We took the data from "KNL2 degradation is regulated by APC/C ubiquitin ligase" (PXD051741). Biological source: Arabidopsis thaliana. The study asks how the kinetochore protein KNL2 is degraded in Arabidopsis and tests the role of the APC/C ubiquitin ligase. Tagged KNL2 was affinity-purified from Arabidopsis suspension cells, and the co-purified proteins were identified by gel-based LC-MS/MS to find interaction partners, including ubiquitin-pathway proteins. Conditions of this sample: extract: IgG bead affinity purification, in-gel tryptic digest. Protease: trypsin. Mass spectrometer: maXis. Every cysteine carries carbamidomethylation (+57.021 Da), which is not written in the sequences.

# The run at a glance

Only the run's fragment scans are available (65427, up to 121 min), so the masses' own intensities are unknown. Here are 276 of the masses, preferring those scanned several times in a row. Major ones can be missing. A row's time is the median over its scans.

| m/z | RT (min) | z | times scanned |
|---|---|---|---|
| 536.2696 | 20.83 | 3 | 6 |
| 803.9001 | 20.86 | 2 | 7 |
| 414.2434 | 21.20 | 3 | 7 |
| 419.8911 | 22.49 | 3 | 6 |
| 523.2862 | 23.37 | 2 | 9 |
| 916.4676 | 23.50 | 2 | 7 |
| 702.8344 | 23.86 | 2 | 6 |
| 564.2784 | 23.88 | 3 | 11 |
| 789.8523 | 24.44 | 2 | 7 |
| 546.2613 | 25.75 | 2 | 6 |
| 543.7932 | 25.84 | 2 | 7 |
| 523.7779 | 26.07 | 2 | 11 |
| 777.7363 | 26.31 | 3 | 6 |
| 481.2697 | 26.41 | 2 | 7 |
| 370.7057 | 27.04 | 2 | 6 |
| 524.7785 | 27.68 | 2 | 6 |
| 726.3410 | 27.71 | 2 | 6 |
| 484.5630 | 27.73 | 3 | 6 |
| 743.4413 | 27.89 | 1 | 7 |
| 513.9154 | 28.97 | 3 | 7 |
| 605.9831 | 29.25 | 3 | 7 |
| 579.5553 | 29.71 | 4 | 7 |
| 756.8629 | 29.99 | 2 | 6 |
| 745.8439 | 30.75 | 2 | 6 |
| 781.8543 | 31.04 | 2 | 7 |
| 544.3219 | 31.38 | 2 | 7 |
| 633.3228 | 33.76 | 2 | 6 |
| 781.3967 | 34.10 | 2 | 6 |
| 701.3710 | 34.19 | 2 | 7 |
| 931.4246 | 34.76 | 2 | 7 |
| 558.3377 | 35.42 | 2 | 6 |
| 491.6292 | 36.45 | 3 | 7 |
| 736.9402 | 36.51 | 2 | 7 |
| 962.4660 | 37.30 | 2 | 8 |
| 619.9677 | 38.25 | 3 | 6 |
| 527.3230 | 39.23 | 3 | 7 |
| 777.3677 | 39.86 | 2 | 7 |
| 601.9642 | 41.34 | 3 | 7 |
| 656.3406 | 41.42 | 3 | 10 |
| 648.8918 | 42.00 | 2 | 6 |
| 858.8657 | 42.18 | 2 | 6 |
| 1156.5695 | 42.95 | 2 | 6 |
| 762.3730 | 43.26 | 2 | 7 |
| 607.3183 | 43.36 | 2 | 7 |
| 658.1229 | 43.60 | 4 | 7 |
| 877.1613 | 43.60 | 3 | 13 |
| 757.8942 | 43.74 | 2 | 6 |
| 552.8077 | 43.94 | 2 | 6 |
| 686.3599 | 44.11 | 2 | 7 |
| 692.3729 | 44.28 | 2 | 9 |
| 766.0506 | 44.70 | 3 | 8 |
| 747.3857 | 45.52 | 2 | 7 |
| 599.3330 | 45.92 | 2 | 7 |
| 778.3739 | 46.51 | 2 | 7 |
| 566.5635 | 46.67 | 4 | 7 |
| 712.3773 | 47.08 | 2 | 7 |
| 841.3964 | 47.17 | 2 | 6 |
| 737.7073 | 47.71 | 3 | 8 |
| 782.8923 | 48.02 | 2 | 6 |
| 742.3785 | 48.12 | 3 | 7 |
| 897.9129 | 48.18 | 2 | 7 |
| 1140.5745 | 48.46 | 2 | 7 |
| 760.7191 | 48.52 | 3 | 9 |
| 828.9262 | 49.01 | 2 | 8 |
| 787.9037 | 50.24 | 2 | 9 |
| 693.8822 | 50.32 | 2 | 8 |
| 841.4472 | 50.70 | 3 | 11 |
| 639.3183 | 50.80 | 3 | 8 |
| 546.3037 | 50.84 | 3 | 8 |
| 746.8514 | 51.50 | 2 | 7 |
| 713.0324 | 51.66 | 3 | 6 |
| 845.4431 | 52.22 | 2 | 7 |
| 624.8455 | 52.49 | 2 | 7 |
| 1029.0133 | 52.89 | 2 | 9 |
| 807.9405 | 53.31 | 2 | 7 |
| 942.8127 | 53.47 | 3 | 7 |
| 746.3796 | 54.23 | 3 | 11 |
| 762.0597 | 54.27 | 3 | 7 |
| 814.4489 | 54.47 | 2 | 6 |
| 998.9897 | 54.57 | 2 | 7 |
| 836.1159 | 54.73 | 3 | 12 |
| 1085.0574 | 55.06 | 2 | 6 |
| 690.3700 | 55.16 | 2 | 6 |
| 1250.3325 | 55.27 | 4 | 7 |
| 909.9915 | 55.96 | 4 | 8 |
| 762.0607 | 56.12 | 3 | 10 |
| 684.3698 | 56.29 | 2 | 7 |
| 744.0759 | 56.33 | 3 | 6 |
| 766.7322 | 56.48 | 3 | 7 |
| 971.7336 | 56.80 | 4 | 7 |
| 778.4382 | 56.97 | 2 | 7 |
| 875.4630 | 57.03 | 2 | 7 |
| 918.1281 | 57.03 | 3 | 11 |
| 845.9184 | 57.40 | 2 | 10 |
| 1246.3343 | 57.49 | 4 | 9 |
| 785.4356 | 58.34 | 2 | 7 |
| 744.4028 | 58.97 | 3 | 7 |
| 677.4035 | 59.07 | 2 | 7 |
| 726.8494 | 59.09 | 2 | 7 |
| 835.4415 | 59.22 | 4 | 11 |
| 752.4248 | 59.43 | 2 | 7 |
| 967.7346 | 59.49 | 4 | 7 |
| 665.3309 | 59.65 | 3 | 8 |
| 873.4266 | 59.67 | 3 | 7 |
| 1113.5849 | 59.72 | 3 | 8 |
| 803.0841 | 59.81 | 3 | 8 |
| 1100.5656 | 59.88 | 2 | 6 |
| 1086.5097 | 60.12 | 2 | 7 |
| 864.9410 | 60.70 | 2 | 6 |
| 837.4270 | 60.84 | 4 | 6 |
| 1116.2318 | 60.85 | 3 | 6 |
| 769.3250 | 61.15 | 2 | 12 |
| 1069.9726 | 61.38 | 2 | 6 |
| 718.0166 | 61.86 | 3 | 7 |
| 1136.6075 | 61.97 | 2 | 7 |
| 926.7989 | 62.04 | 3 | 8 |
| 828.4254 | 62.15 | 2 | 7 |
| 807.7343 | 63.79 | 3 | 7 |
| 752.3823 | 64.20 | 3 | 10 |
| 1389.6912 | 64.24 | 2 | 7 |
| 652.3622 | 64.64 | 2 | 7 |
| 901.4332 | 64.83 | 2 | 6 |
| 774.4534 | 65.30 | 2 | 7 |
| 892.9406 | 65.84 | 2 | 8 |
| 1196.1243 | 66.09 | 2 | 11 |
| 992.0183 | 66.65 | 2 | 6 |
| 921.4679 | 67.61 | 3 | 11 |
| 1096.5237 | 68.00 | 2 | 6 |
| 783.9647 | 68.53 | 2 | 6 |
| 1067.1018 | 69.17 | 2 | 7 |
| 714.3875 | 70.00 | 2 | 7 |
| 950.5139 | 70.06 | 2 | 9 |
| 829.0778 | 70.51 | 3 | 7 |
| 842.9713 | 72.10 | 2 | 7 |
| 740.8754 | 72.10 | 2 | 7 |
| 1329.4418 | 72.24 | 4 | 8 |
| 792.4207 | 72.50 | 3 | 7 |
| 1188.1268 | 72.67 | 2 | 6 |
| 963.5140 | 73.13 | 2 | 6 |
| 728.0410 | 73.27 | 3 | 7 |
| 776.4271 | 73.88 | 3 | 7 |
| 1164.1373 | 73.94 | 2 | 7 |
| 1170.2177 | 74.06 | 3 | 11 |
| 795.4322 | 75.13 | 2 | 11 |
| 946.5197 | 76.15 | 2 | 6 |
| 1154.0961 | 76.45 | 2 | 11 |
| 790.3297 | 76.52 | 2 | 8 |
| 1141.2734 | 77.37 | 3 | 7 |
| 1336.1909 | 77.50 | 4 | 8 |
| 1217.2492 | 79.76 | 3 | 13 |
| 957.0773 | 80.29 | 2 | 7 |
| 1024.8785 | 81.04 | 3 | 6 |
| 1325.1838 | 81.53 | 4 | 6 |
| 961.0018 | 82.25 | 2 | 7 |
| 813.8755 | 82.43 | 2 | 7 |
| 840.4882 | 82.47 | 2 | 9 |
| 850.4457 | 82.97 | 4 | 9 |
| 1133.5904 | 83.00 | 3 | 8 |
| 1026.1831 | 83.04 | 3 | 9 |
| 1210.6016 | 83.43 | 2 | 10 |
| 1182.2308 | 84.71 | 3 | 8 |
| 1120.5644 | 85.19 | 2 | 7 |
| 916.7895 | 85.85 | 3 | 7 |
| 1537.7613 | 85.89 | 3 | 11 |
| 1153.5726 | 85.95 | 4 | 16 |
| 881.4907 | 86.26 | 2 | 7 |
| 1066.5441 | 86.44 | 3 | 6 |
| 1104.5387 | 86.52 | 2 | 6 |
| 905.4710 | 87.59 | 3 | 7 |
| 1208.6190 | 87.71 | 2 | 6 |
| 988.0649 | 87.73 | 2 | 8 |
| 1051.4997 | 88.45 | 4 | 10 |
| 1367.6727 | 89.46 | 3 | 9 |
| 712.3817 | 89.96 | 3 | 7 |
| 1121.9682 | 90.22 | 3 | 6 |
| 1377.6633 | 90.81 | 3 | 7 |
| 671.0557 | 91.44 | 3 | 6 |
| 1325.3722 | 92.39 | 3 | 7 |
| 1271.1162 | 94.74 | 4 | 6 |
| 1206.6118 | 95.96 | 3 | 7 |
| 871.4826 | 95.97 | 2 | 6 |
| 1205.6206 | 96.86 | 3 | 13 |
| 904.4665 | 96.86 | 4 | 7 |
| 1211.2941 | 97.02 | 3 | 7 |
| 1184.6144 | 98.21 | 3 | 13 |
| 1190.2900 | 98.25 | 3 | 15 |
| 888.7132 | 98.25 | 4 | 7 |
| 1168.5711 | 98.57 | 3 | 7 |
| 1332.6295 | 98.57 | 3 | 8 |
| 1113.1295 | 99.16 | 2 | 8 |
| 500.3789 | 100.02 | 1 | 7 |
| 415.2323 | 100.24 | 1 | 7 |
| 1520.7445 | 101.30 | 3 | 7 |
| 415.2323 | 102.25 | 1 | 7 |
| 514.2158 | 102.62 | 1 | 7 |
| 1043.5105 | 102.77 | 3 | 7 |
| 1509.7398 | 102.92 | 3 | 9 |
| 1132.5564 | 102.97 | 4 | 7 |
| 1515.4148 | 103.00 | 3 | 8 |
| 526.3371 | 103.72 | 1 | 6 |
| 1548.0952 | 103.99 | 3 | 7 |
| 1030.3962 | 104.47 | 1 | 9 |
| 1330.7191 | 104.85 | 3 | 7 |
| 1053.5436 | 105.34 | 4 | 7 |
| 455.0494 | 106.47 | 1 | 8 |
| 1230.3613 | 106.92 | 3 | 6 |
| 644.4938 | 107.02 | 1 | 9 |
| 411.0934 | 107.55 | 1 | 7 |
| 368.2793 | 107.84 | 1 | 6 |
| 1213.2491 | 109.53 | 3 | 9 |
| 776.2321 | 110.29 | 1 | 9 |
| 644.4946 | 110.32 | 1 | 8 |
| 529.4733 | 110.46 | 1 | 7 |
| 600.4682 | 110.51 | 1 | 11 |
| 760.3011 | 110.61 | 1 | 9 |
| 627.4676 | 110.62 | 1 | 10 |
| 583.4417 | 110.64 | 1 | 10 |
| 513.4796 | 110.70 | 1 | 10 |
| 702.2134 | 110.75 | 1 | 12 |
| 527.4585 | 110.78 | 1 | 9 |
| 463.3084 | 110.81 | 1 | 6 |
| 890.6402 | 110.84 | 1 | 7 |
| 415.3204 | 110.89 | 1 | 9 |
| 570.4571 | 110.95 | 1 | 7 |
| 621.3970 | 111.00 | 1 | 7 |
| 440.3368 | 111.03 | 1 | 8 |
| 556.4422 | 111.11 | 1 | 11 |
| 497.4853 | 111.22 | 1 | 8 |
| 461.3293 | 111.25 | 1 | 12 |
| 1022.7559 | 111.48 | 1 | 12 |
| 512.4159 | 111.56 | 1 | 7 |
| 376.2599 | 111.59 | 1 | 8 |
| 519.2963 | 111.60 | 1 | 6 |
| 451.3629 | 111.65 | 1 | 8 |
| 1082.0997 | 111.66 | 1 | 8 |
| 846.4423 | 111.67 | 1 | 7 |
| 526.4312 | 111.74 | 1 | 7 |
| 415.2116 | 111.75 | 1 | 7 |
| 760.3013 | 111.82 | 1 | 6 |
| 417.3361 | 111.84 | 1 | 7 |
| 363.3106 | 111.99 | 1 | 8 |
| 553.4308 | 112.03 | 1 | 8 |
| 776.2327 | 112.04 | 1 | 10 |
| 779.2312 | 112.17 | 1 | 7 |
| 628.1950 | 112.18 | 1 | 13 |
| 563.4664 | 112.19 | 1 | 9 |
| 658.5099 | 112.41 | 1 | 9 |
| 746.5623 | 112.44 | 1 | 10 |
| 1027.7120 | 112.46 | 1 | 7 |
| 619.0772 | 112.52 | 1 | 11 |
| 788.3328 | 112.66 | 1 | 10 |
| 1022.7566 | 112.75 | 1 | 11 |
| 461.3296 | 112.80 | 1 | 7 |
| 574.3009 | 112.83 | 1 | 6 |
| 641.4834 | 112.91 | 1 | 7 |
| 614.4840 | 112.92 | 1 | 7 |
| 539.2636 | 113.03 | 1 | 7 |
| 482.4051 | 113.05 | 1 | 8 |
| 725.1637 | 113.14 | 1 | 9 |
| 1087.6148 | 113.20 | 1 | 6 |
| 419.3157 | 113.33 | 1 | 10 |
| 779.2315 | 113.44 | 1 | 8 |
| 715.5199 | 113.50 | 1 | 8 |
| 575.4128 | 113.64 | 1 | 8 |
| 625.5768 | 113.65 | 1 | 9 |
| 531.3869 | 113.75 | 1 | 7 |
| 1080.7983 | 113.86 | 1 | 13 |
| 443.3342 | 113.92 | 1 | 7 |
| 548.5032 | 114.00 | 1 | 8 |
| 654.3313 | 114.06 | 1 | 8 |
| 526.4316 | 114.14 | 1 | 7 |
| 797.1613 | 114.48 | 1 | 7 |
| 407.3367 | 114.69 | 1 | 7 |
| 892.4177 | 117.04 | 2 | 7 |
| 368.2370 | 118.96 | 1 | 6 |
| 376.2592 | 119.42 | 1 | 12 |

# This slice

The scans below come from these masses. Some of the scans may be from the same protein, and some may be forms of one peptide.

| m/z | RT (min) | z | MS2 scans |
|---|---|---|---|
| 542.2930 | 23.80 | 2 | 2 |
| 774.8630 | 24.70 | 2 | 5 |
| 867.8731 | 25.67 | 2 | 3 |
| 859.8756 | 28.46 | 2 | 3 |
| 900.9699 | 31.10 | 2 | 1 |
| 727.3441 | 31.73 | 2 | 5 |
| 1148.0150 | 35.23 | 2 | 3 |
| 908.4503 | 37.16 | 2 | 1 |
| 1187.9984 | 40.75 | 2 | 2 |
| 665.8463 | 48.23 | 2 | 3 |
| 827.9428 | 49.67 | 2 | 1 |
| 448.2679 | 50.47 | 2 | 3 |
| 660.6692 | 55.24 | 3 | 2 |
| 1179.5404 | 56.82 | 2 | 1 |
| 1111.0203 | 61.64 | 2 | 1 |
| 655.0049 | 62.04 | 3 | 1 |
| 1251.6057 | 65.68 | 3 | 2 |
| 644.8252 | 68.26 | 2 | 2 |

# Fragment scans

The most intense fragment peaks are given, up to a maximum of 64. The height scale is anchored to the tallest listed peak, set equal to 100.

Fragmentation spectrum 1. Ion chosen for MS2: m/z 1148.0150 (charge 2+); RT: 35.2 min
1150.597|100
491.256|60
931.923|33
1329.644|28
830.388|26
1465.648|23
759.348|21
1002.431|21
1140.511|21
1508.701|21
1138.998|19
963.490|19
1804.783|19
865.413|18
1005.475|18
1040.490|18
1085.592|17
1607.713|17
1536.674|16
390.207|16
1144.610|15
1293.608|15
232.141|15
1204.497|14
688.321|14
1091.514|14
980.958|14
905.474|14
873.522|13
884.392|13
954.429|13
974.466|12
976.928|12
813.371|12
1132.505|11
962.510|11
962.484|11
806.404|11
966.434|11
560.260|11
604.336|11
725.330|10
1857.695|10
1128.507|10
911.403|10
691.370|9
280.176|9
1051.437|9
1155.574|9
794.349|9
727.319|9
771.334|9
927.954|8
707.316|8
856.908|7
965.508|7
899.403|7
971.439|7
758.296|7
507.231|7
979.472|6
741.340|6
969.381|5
Peptide call: ITESEQAAGDSDEGVDSITTGGR
Conf.: high
From: Protein CROWDED NUCLEI 3 (CRWN3, Q9CA42)
Ion assignments: 232.141 [y2], 390.207 [y4], 491.256 [y5], 604.336 [y6], 691.370 [y7], 806.404 [y8], 905.474 [y9], 962.484 [y10], 1091.514 [y11], 1293.608 [y13], 1465.648 [y15], 1536.674 [y16], 1607.713 [y17], 560.260 [b5], 688.321 [b6], 759.348 [b7], 830.388 [b8], 1002.431 [b10], 1204.497 [b12], 1804.783 [b18], 741.340 [b7-18], 813.371 [b8-17], 1138.998 [precursor-18^2]

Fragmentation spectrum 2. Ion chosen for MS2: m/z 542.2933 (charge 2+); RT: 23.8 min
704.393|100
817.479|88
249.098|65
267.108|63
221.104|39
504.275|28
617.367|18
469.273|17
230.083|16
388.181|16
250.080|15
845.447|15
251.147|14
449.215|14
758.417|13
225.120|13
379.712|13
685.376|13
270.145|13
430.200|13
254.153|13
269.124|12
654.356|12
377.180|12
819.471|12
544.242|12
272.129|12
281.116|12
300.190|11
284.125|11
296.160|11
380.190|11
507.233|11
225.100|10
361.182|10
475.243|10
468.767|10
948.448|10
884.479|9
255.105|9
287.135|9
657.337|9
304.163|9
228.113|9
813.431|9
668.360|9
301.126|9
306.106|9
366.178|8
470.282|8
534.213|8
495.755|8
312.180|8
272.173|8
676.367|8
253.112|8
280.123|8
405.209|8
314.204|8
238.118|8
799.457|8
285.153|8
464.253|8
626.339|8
Peptide call: EHLSLVTER
Conf.: high
From: Protein CROWDED NUCLEI 3 (CRWN3, Q9CA42)
Ion assignments: 304.163 [y2], 405.209 [y3], 504.275 [y4], 617.367 [y5], 704.393 [y6], 817.479 [y7], 267.108 [b2], 380.190 [b3], 287.135 [y2-17], 388.181 [y3-17], 799.457 [y7-18], 468.767 [y8-18^2], 249.098 [b2-18], 449.215 [b4-18], 251.147 [int. HL], 300.190 [int. SLV]

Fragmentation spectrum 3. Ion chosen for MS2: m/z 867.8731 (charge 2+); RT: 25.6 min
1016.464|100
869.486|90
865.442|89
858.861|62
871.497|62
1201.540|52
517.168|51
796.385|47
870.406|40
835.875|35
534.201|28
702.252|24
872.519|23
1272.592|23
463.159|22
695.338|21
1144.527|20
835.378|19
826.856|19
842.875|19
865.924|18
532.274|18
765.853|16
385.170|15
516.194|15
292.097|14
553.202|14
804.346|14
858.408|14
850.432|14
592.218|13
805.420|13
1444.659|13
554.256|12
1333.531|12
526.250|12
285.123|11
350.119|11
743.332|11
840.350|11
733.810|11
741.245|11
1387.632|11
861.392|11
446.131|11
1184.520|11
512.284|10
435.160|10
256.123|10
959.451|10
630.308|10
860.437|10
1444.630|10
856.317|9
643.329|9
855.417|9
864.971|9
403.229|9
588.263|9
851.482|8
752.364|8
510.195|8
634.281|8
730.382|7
Peptide call: M[+15.9949]GSGNAGQGYTYEEVR
Conf.: high
From: Mediator of RNA polymerase II transcription subunit 16 (MED16, F4JGZ1)
Ion assignments: 403.229 [y3], 532.274 [y4], 695.338 [y5], 796.385 [y6], 959.451 [y7], 1016.464 [y8], 1144.527 [y9], 1201.540 [y10], 1272.592 [y11], 765.853 [y14^2], 292.097 [b3], 463.159 [b5], 534.201 [b6], 1184.520 [y10-17], 285.123 [b4-64], 446.131 [b5-17], 516.194 [b6-18], 517.168 [b6-17], 702.252 [b8-17], 835.875 [precursor-64^2], 858.861 [precursor-18^2]

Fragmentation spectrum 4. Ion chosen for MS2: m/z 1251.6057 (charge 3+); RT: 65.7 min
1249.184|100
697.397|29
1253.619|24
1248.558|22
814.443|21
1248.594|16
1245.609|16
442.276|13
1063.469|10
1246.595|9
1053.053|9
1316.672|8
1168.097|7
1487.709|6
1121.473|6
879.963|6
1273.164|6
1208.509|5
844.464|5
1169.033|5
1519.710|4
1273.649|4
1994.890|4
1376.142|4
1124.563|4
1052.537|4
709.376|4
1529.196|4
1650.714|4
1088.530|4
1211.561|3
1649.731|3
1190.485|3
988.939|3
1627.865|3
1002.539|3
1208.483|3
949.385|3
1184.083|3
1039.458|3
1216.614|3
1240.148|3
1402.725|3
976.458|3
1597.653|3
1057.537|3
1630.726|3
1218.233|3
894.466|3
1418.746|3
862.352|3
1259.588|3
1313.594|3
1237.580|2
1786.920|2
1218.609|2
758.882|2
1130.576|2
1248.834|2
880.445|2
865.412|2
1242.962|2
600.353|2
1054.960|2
Peptide call: ISSSNDGSNSTASPISGSPTFMPISINTGTFPGTPAVR
Conf.: fairly high
From: Mediator of RNA polymerase II transcription subunit 16 (MED16, F4JGZ1)
Ion assignments: 442.276 [y4], 600.353 [y6], 697.397 [y7], 844.464 [y8], 1002.539 [y10], 709.376 [y14^2], 1627.865 [y16], 814.443 [y16^2], 879.963 [y17^2], 1052.537 [y20^2], 1124.563 [y22^2], 1168.097 [y23^2], 1273.164 [y25^2], 1316.672 [y26^2], 1402.725 [y28^2], 862.352 [b9], 949.385 [b10], 1121.473 [b12], 1208.509 [b13], 1649.731 [b18], 1994.890 [b21], 1190.485 [b13-18], 1245.609 [precursor-18^3]

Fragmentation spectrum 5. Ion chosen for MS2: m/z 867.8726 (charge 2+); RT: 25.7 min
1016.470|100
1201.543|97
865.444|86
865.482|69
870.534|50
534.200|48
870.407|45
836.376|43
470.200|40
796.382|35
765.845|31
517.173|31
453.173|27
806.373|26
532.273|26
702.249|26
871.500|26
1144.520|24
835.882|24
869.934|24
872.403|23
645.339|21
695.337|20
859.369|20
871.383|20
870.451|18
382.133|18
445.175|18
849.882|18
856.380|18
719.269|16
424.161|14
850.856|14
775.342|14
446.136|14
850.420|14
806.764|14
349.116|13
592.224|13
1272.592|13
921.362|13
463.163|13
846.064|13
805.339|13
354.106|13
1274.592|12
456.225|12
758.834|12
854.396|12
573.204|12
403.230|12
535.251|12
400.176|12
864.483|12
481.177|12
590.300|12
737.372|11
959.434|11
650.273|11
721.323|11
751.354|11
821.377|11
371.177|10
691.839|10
Same precursor as scan 3 and at about the same time. Recurring here: scan 3's y5, y6, y7, y8, y9, y10, y11 and y14^2.
Peptide call: M[+15.9949]GSGNAGQGYTYEEVR
Conf.: high
From: Mediator of RNA polymerase II transcription subunit 16 (MED16, F4JGZ1)
Ion assignments: 403.230 [y3], 532.273 [y4], 695.337 [y5], 796.382 [y6], 959.434 [y7], 1016.470 [y8], 1144.520 [y9], 1201.543 [y10], 1272.592 [y11], 765.845 [y14^2], 349.116 [b4], 463.163 [b5], 534.200 [b6], 719.269 [b8], 446.136 [b5-17], 470.200 [b6-64], 517.173 [b6-17], 573.204 [b7-18], 702.249 [b8-17], 921.362 [b10-18], 859.369 [precursor-17^2]

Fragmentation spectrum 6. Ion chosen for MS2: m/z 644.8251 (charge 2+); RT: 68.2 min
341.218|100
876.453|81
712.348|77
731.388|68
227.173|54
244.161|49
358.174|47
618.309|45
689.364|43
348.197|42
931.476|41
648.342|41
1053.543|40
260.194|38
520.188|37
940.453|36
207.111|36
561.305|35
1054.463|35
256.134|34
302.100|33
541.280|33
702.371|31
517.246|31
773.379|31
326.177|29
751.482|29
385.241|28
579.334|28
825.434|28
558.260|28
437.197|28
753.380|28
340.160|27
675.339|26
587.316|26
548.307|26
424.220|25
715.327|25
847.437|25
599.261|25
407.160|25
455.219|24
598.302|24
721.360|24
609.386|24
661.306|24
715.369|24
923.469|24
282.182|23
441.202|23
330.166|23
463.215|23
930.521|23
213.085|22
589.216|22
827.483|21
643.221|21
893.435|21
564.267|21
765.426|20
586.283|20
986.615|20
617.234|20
Peptide call: [-17.0265]-QFVAELENDLK
Conf.: fairly high
From: Protein CROWDED NUCLEI 3 (CRWN3, Q9CA42)
Ion assignments: 260.194 [y2], 618.309 [y5], 731.388 [y6], 931.476 [y8], 358.174 [b3], 558.260 [b5], 340.160 [b3-18]

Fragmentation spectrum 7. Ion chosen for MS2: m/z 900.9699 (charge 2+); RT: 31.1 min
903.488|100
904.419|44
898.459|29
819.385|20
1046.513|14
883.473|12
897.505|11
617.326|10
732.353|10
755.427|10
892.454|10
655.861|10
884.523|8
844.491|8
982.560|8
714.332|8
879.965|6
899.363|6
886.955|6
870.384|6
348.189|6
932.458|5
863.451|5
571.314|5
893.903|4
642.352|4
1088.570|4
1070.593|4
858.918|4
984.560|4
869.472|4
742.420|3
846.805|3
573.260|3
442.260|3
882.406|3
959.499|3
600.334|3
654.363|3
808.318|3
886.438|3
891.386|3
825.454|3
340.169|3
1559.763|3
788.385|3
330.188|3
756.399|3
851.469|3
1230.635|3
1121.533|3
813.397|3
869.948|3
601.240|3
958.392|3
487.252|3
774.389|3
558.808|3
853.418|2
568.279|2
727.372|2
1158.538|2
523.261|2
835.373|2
Peptide call: LKAEEALNISPSAENSK
Conf.: high
From: Protein CROWDED NUCLEI 3 (CRWN3, Q9CA42)
Ion assignments: 348.189 [y3], 732.353 [y7], 819.385 [y8], 932.458 [y9], 1046.513 [y10], 1230.635 [y12], 1559.763 [y15], 442.260 [b4], 571.314 [b5], 642.352 [b6], 755.427 [b7], 869.472 [b8], 982.560 [b9], 727.372 [b14^2], 714.332 [y7-18], 851.469 [b8-18], 892.454 [precursor-17^2]

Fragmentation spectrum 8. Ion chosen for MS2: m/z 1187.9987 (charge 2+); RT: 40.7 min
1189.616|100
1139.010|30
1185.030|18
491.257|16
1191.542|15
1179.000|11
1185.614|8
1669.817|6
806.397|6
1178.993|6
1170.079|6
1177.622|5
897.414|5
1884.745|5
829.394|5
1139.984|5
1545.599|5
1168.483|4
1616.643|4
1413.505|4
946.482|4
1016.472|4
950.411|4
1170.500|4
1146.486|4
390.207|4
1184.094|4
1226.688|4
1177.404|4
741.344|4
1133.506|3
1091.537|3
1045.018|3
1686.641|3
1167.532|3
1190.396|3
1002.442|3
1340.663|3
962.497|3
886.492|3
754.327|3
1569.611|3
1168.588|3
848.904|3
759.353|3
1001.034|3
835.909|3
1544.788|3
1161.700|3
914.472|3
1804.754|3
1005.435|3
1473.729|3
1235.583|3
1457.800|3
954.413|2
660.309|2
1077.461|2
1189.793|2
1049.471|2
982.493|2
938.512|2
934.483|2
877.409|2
Against scan 1, the neutral mass is about 79.97 Da heavier. The peaks in common include that scan's b7, b10, y4, y5, y8, y10 and y11. Shifted by that mass: that scan's b18 to 1884.745, y15 to 1545.599, y16 to 1616.643.
Peptide call: ITESEQAAGDS[+79.9663]DEGVDSITTGGR
Conf.: fairly high
From: Protein CROWDED NUCLEI 3 (CRWN3, Q9CA42)
Ion assignments: 390.207 [y4], 491.257 [y5], 806.397 [y8], 962.497 [y10], 1091.537 [y11], 1545.599 [y15], 1616.643 [y16], 759.353 [b7], 1002.442 [b10], 1413.505 [b13], 1569.611 [b15], 1884.745 [b18], 741.344 [b7-18], 1139.010 [precursor-98^2], 1178.993 [precursor-18^2]

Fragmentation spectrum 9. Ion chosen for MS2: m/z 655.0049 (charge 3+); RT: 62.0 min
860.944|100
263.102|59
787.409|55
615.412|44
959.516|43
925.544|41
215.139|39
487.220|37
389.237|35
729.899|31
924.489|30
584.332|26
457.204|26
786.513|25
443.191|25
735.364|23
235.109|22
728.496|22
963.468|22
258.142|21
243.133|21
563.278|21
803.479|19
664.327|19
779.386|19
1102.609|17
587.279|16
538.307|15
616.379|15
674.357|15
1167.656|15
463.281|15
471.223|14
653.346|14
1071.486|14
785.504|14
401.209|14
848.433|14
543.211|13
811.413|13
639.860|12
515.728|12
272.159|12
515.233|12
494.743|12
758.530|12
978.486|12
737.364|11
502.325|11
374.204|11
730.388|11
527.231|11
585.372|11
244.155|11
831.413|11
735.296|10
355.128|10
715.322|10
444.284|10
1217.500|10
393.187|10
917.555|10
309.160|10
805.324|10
Peptide call: ELFDYQHNMGLLLIEK
Conf.: high
From: Protein CROWDED NUCLEI 3 (CRWN3, Q9CA42)
Ion assignments: 389.237 [y3], 502.325 [y4], 615.412 [y5], 728.496 [y6], 785.504 [y7], 1167.656 [y10], 584.332 [y10^2], 729.899 [y12^2], 787.409 [y13^2], 860.944 [y14^2], 243.133 [b2], 258.142 [y2-18], 639.860 [y11-17^2], 487.220 [b4-18], 515.233 [b8-18^2], 1217.500 [b10-18], 779.386 [b13-17^2], 215.139 [a2], 235.109 [int. FD-28], 263.102 [int. FD]

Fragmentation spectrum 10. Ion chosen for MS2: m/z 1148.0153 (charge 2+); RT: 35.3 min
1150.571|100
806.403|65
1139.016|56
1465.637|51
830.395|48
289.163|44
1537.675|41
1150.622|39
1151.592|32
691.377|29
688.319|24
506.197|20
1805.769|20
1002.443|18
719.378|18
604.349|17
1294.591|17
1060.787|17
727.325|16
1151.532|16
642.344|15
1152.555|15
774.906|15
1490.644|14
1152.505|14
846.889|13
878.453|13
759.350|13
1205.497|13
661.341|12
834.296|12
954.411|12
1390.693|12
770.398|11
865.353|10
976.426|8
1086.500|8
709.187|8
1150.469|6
Same precursor as scan 1 and at about the same time. Recurring here: that scan's b6, b7, b8, b10, y6, y7, y8 and y15.
Peptide call: ITESEQAAGDSDEGVDSITTGGR
Conf.: fairly high
From: Protein CROWDED NUCLEI 3 (CRWN3, Q9CA42)
Ion assignments: 289.163 [y3], 604.349 [y6], 691.377 [y7], 806.403 [y8], 1465.637 [y15], 976.426 [y20^2], 688.319 [b6], 759.350 [b7], 830.395 [b8], 1002.443 [b10], 1139.016 [precursor-18^2]

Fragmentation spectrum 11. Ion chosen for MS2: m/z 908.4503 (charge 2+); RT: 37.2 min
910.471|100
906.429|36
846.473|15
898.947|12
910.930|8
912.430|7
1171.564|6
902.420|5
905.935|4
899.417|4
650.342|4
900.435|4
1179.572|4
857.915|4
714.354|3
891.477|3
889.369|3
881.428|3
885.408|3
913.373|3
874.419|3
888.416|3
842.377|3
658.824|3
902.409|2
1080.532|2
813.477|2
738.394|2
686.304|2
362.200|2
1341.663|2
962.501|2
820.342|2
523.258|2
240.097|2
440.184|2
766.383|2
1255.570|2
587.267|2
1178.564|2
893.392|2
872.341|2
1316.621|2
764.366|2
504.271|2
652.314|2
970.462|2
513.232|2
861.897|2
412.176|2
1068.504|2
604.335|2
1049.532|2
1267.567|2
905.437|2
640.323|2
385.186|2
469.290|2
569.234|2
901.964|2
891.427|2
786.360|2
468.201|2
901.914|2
Peptide call: EKELHEFEENLIER via the M+1 peak
Conf.: very low
From: Protein CROWDED NUCLEI 3 (CRWN3, Q9CA42), if the peptide is right
Ion assignments: 1049.532 [y8], 1178.564 [y9], 766.383 [b6], 513.232 [b8-17^2], 1267.567 [b10-18], 898.947 [precursor-18^2], 1179.572 [y9+i]

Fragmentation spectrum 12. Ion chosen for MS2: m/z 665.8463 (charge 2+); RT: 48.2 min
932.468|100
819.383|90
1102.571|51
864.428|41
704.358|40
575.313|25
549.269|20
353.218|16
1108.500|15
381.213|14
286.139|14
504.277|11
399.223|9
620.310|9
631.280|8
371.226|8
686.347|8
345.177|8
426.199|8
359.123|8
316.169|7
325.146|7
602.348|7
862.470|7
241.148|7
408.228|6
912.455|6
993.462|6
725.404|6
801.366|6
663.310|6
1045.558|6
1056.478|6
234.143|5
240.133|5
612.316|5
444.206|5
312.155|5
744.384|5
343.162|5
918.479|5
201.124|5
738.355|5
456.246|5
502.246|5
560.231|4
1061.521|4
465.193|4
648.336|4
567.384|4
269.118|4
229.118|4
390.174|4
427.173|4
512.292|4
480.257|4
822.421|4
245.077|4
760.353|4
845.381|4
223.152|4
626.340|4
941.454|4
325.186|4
Peptide call: EVGLLDEASLER
Conf.: high
From: Protein CROWDED NUCLEI 3 (CRWN3, Q9CA42)
Ion assignments: 504.277 [y4], 575.313 [y5], 704.358 [y6], 819.383 [y7], 932.468 [y8], 1045.558 [y9], 1102.571 [y10], 229.118 [b2], 286.139 [b3], 399.223 [b4], 686.347 [y6-18], 801.366 [y7-18], 381.213 [b4-18], 201.124 [a2], 371.226 [a4], 245.077 [int. DE]

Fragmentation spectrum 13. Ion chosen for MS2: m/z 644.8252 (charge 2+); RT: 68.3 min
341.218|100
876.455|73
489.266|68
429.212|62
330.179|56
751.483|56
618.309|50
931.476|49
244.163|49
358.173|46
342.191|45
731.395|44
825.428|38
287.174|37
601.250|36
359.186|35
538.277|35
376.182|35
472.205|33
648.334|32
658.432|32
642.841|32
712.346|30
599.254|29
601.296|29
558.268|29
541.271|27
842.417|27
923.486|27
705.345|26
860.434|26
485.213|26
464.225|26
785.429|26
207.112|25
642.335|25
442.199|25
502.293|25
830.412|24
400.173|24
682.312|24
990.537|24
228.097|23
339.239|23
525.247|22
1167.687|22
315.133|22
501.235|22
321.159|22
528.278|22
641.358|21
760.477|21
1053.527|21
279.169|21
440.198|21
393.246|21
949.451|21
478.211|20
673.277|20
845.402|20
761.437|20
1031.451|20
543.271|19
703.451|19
Same precursor as scan 6 and at about the same time. Shared peaks include scan 6's b3, y5, y6 and y8.
Peptide call: [-17.0265]-QFVAELENDLK
Conf.: high
From: Protein CROWDED NUCLEI 3 (CRWN3, Q9CA42)
Ion assignments: 489.266 [y4], 618.309 [y5], 731.395 [y6], 860.434 [y7], 931.476 [y8], 358.173 [b3], 429.212 [b4], 842.417 [y7-18], 330.179 [a3], 472.205 [int. LEND]

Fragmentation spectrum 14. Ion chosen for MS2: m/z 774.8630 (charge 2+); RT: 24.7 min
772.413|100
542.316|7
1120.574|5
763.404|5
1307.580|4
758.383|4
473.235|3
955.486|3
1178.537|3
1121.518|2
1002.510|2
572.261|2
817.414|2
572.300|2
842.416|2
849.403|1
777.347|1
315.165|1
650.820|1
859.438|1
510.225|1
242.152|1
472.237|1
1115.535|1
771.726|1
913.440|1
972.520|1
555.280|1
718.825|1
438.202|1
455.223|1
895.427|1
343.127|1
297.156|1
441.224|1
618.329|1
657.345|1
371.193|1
Peptide call: IQEGPEGSLQSEM[+15.9949]K
Conf.: fairly high
From: Protein CROWDED NUCLEI 3 (CRWN3, Q9CA42)
Ion assignments: 510.225 [y4], 895.427 [y8], 1121.518 [y10], 1178.537 [y11], 1307.580 [y12], 242.152 [b2], 371.193 [b3]

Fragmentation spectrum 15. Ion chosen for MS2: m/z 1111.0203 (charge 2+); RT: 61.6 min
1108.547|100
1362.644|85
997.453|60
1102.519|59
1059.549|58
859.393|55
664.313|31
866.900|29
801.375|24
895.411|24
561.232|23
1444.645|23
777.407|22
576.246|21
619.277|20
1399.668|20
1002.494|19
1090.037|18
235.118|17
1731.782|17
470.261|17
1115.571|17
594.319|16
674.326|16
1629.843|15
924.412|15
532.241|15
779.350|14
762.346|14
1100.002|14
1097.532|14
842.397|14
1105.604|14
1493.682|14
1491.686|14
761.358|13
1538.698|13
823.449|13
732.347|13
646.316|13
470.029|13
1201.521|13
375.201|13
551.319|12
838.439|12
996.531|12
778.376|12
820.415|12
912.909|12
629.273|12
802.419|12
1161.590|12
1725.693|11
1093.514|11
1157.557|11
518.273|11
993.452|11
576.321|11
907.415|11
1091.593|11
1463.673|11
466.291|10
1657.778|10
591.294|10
Peptide call: NLFGGPGSEPEDMILTDDVSK
Conf.: fairly high
From: Mediator of RNA polymerase II transcription subunit 16 (MED16, F4JGZ1)
Ion assignments: 664.313 [y6], 1362.644 [y12], 1491.686 [y13], 866.900 [y16^2], 895.411 [y17^2], 997.453 [y19^2], 375.201 [b3], 859.393 [b9], 1444.645 [b14]

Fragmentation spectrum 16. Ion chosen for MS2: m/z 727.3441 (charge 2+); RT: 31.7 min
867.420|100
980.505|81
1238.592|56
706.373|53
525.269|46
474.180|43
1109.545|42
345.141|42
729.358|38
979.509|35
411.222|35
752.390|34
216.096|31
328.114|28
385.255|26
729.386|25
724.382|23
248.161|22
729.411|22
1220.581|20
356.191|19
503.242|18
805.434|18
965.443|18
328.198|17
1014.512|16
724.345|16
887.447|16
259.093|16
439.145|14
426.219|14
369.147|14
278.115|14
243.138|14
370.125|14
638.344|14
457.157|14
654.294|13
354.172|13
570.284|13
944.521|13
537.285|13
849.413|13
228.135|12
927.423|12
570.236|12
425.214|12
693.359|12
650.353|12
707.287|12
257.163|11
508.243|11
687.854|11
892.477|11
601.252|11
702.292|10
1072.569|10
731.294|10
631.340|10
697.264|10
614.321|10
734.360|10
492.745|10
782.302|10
Peptide call: SQEELDNINYTK
Conf.: high
From: Protein CROWDED NUCLEI 3 (CRWN3, Q9CA42)
Ion assignments: 248.161 [y2], 411.222 [y3], 525.269 [y4], 638.344 [y5], 752.390 [y6], 867.420 [y7], 980.505 [y8], 1109.545 [y9], 1238.592 [y10], 216.096 [b2], 345.141 [b3], 474.180 [b4], 702.292 [b6], 508.243 [y4-17], 849.413 [y7-18], 425.214 [y7-18^2], 1220.581 [y10-18], 328.114 [b3-17], 457.157 [b4-17], 570.236 [b5-17], 228.135 [int. NI], 259.093 [int. EE], 278.115 [int. NY]

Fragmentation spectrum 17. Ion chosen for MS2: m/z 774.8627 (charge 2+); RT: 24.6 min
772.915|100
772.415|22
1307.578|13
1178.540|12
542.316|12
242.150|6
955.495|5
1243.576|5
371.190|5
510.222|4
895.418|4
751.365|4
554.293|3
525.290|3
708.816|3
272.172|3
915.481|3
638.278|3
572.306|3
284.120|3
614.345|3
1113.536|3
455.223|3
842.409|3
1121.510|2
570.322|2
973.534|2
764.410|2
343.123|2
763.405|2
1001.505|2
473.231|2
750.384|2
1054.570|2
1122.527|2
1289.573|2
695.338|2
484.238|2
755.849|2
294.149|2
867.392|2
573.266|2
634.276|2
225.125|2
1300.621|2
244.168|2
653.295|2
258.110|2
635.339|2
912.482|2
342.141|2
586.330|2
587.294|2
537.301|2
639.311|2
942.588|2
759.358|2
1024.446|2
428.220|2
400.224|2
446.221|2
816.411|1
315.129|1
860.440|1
Same precursor as scan 14 and at about the same time. The peaks in common include scan 14's b2, b3, y4, y8, y10, y11 and y12.
Peptide call: IQEGPEGSLQSEM[+15.9949]K
Conf.: high
From: Protein CROWDED NUCLEI 3 (CRWN3, Q9CA42)
Ion assignments: 294.149 [y2], 510.222 [y4], 638.278 [y5], 751.365 [y6], 895.418 [y8], 1024.446 [y9], 1121.510 [y10], 1178.540 [y11], 1307.578 [y12], 242.150 [b2], 371.190 [b3], 428.220 [b4], 446.221 [y4-64], 1243.576 [y12-64], 1289.573 [y12-18], 225.125 [b2-17], 315.129 [int. QEG], 484.238 [int. PEGSL]

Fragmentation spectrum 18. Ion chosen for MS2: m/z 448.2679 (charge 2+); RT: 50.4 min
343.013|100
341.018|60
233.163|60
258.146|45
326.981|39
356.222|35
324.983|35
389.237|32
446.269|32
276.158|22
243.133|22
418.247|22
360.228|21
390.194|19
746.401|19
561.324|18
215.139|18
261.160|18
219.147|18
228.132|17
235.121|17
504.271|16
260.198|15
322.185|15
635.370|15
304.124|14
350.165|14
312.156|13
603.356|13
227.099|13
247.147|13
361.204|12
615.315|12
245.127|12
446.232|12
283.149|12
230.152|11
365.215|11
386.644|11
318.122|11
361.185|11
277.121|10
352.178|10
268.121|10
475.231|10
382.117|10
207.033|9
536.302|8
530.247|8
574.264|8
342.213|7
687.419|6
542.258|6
Peptide call: FLVFLEK
Conf.: very low
From: Protein CROWDED NUCLEI 3 (CRWN3, Q9CA42) (or a close relative), if the peptide is right
Ion assignments: 276.158 [y2], 389.237 [y3], 536.302 [y4], 635.370 [y5], 261.160 [b2], 360.228 [b3], 258.146 [y2-18], 342.213 [b3-18], 233.163 [a2]

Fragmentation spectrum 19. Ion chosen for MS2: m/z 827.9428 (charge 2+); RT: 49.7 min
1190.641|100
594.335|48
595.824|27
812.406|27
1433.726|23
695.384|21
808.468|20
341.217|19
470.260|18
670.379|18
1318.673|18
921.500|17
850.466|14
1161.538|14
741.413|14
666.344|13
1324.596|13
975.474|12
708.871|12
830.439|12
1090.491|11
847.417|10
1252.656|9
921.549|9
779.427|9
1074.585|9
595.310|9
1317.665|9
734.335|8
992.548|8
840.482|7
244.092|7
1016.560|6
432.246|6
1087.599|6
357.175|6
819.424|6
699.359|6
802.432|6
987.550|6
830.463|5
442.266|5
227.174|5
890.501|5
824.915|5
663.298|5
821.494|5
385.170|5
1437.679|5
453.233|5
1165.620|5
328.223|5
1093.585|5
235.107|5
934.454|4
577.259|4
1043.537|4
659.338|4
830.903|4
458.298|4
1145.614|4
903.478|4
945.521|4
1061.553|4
Peptide call: AIAFSDEIITPPPQR
Conf.: fairly high
From: Protein CROWDED NUCLEI 3 (CRWN3, Q9CA42)
Ion assignments: 594.335 [y5], 695.384 [y6], 808.468 [y7], 921.549 [y8], 1165.620 [y10], 1252.656 [y11], 734.335 [b7], 847.417 [b8], 1061.553 [b10], 1043.537 [b10-18], 819.424 [precursor-17^2]
Looks chimeric with: TIIYADYPEQWPR, 2+, precursor 826.41. Ions: 328.223 [b3], 812.406 [y6], 975.474 [y7], 1090.491 [y8], 1161.538 [y9], 1324.596 [y10], 1437.679 [y11]

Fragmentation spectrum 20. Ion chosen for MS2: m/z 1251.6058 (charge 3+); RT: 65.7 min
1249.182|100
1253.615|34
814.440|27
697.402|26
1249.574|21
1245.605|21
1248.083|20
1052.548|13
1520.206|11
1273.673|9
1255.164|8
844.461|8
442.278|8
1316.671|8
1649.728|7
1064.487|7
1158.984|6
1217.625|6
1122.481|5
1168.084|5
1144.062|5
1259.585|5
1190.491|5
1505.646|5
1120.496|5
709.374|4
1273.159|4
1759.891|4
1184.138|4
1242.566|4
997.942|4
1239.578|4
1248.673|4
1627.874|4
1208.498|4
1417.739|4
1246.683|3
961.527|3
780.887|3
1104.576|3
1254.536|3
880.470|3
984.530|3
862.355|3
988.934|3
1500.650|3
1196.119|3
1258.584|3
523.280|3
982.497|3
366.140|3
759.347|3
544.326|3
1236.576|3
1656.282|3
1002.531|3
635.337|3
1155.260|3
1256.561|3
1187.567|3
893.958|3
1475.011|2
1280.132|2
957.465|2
The same precursor as scan 4 and at about the same time. Recurring here: scan 4's y10, y14^2, y16, y16^2, y20^2, y23^2, y25^2 and y26^2.
Peptide call: ISSSNDGSNSTASPISGSPTFMPISINTGTFPGTPAVR
Conf.: fairly high
From: Mediator of RNA polymerase II transcription subunit 16 (MED16, F4JGZ1)
Ion assignments: 442.278 [y4], 697.402 [y7], 844.461 [y8], 1002.531 [y10], 1217.625 [y12], 1417.739 [y14], 709.374 [y14^2], 1627.874 [y16], 814.440 [y16^2], 1052.548 [y20^2], 1168.084 [y23^2], 1273.159 [y25^2], 1316.671 [y26^2], 862.355 [b9], 1208.498 [b13], 1505.646 [b16], 1649.728 [b18], 984.530 [y10-18], 1190.491 [b13-18], 1245.605 [precursor-18^3]

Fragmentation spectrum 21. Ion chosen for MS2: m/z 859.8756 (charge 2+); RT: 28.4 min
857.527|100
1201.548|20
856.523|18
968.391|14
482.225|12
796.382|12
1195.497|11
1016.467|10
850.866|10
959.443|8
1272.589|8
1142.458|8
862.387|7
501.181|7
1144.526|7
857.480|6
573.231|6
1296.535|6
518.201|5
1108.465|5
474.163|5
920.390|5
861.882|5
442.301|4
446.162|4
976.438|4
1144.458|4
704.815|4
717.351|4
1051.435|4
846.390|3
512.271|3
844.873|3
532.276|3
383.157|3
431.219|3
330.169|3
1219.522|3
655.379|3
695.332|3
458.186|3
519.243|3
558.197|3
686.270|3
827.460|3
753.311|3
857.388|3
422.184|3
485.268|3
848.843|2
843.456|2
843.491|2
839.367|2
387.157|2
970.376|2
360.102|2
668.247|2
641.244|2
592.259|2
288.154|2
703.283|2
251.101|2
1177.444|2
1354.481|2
Relative to scan 5, this peptide measures about 15.99 Da lighter. Recurring here: that scan's y4, y5, y6, y7, y8, y9, y10 and y11. Moved by the same mass: that scan's b6 to 518.201, b8 to 703.283.
Peptide call: MGSGNAGQGYTYEEVR
Conf.: high
From: Mediator of RNA polymerase II transcription subunit 16 (MED16, F4JGZ1)
Ion assignments: 532.276 [y4], 695.332 [y5], 796.382 [y6], 959.443 [y7], 1016.467 [y8], 1144.526 [y9], 1201.548 [y10], 1272.589 [y11], 518.201 [b6], 703.283 [b8], 501.181 [b6-17], 558.197 [b7-17], 850.866 [precursor-18^2]

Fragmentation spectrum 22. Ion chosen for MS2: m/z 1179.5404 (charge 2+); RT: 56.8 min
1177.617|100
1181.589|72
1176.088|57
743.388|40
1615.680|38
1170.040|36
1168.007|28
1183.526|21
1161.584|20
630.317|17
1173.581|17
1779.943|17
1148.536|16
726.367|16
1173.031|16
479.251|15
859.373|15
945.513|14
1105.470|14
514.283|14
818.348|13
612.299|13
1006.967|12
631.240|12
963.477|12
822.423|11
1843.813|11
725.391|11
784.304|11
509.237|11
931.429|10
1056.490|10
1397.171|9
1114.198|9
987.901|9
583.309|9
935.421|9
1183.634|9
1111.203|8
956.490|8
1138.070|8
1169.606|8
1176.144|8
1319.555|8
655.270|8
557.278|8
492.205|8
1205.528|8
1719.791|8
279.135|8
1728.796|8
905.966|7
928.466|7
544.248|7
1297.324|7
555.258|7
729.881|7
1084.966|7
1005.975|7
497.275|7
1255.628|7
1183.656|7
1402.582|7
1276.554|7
Peptide call: LSNSLDLPDTNFSGICDGYNR
Conf.: fairly high
From: Mediator of RNA polymerase II transcription subunit 16 (MED16, F4JGZ1)
Ion assignments: 509.237 [y4], 784.304 [y6], 1615.680 [y14], 1728.796 [y15], 1843.813 [y16], 630.317 [b6], 743.388 [b7], 497.275 [b5-18], 612.299 [b6-18], 725.391 [b7-18], 726.367 [b7-17], 822.423 [b8-18]

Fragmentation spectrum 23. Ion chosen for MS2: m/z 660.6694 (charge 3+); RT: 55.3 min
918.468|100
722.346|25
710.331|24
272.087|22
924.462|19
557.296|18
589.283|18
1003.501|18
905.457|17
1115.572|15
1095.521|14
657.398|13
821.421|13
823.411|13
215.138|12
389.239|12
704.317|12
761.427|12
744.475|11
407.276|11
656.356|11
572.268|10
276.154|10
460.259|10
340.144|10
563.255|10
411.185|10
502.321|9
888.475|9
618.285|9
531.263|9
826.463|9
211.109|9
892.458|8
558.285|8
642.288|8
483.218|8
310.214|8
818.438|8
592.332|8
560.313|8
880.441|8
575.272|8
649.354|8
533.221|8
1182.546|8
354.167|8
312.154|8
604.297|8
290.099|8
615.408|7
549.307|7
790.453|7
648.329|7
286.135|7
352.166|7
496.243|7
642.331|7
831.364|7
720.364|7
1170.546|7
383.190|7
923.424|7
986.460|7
Peptide call: ELFDYQHNM[+15.9949]GLLLIEK via the M+1 peak
Conf.: medium
From: Protein CROWDED NUCLEI 3 (CRWN3, Q9CA42), if the peptide is right
Ion assignments: 276.154 [y2], 389.239 [y3], 502.321 [y4], 615.408 [y5], 592.332 [y10^2], 656.356 [y11^2], 215.138 [a2]

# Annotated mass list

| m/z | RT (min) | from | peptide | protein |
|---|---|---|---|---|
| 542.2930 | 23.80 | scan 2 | EHLSLVTER | CRWN3 |
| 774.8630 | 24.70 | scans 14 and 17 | IQEGPEGSLQSEM[+15.9949]K | CRWN3 |
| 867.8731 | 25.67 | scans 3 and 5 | M[+15.9949]GSGNAGQGYTYEEVR | MED16 |
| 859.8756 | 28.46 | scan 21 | MGSGNAGQGYTYEEVR | MED16 |
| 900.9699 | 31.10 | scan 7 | LKAEEALNISPSAENSK | CRWN3 |
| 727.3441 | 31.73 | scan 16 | SQEELDNINYTK | CRWN3 |
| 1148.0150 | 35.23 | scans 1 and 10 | ITESEQAAGDSDEGVDSITTGGR | CRWN3 |
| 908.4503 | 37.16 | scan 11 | EKELHEFEENLIER via the M+1 peak (only a guess) | CRWN3, if the peptide is right |
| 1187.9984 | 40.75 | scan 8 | ITESEQAAGDS[+79.9663]DEGVDSITTGGR | CRWN3 |
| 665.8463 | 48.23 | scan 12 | EVGLLDEASLER | CRWN3 |
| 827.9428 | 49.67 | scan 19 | AIAFSDEIITPPPQR | CRWN3 |
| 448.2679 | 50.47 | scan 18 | FLVFLEK (only a guess) | CRWN3 (or a close relative), if the peptide is right |
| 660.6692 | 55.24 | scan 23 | ELFDYQHNM[+15.9949]GLLLIEK via the M+1 peak (uncertain) | CRWN3, if the peptide is right |
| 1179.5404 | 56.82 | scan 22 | LSNSLDLPDTNFSGICDGYNR | MED16 |
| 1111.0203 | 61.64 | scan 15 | NLFGGPGSEPEDMILTDDVSK | MED16 |
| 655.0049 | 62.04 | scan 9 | ELFDYQHNMGLLLIEK | CRWN3 |
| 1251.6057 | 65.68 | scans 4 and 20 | ISSSNDGSNSTASPISGSPTFMPISINTGTFPGTPAVR | MED16 |
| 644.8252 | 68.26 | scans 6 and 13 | [-17.0265]-QFVAELENDLK | CRWN3 |

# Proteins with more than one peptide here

- Scans 1, 2, 6, 7, 8, 9, 10, 12, 13, 14, 16, 17 and 19: 9 peptides of Protein CROWDED NUCLEI 3 (CRWN3, Q9CA42). These scans cover residues 18-32, 46-57, 73-88, 139-149, 221-229, 636-647, 755-771, 836-849 and 900-922 of its 1085 residues. Scans 11, 18 and 23 may belong here too.
- Scans 3, 4, 5, 15, 20, 21 and 22: 4 peptides of Mediator of RNA polymerase II transcription subunit 16 (MED16, F4JGZ1). These scans cover residues 906-943, 1032-1047 and 1135-1176 of its 1278 residues.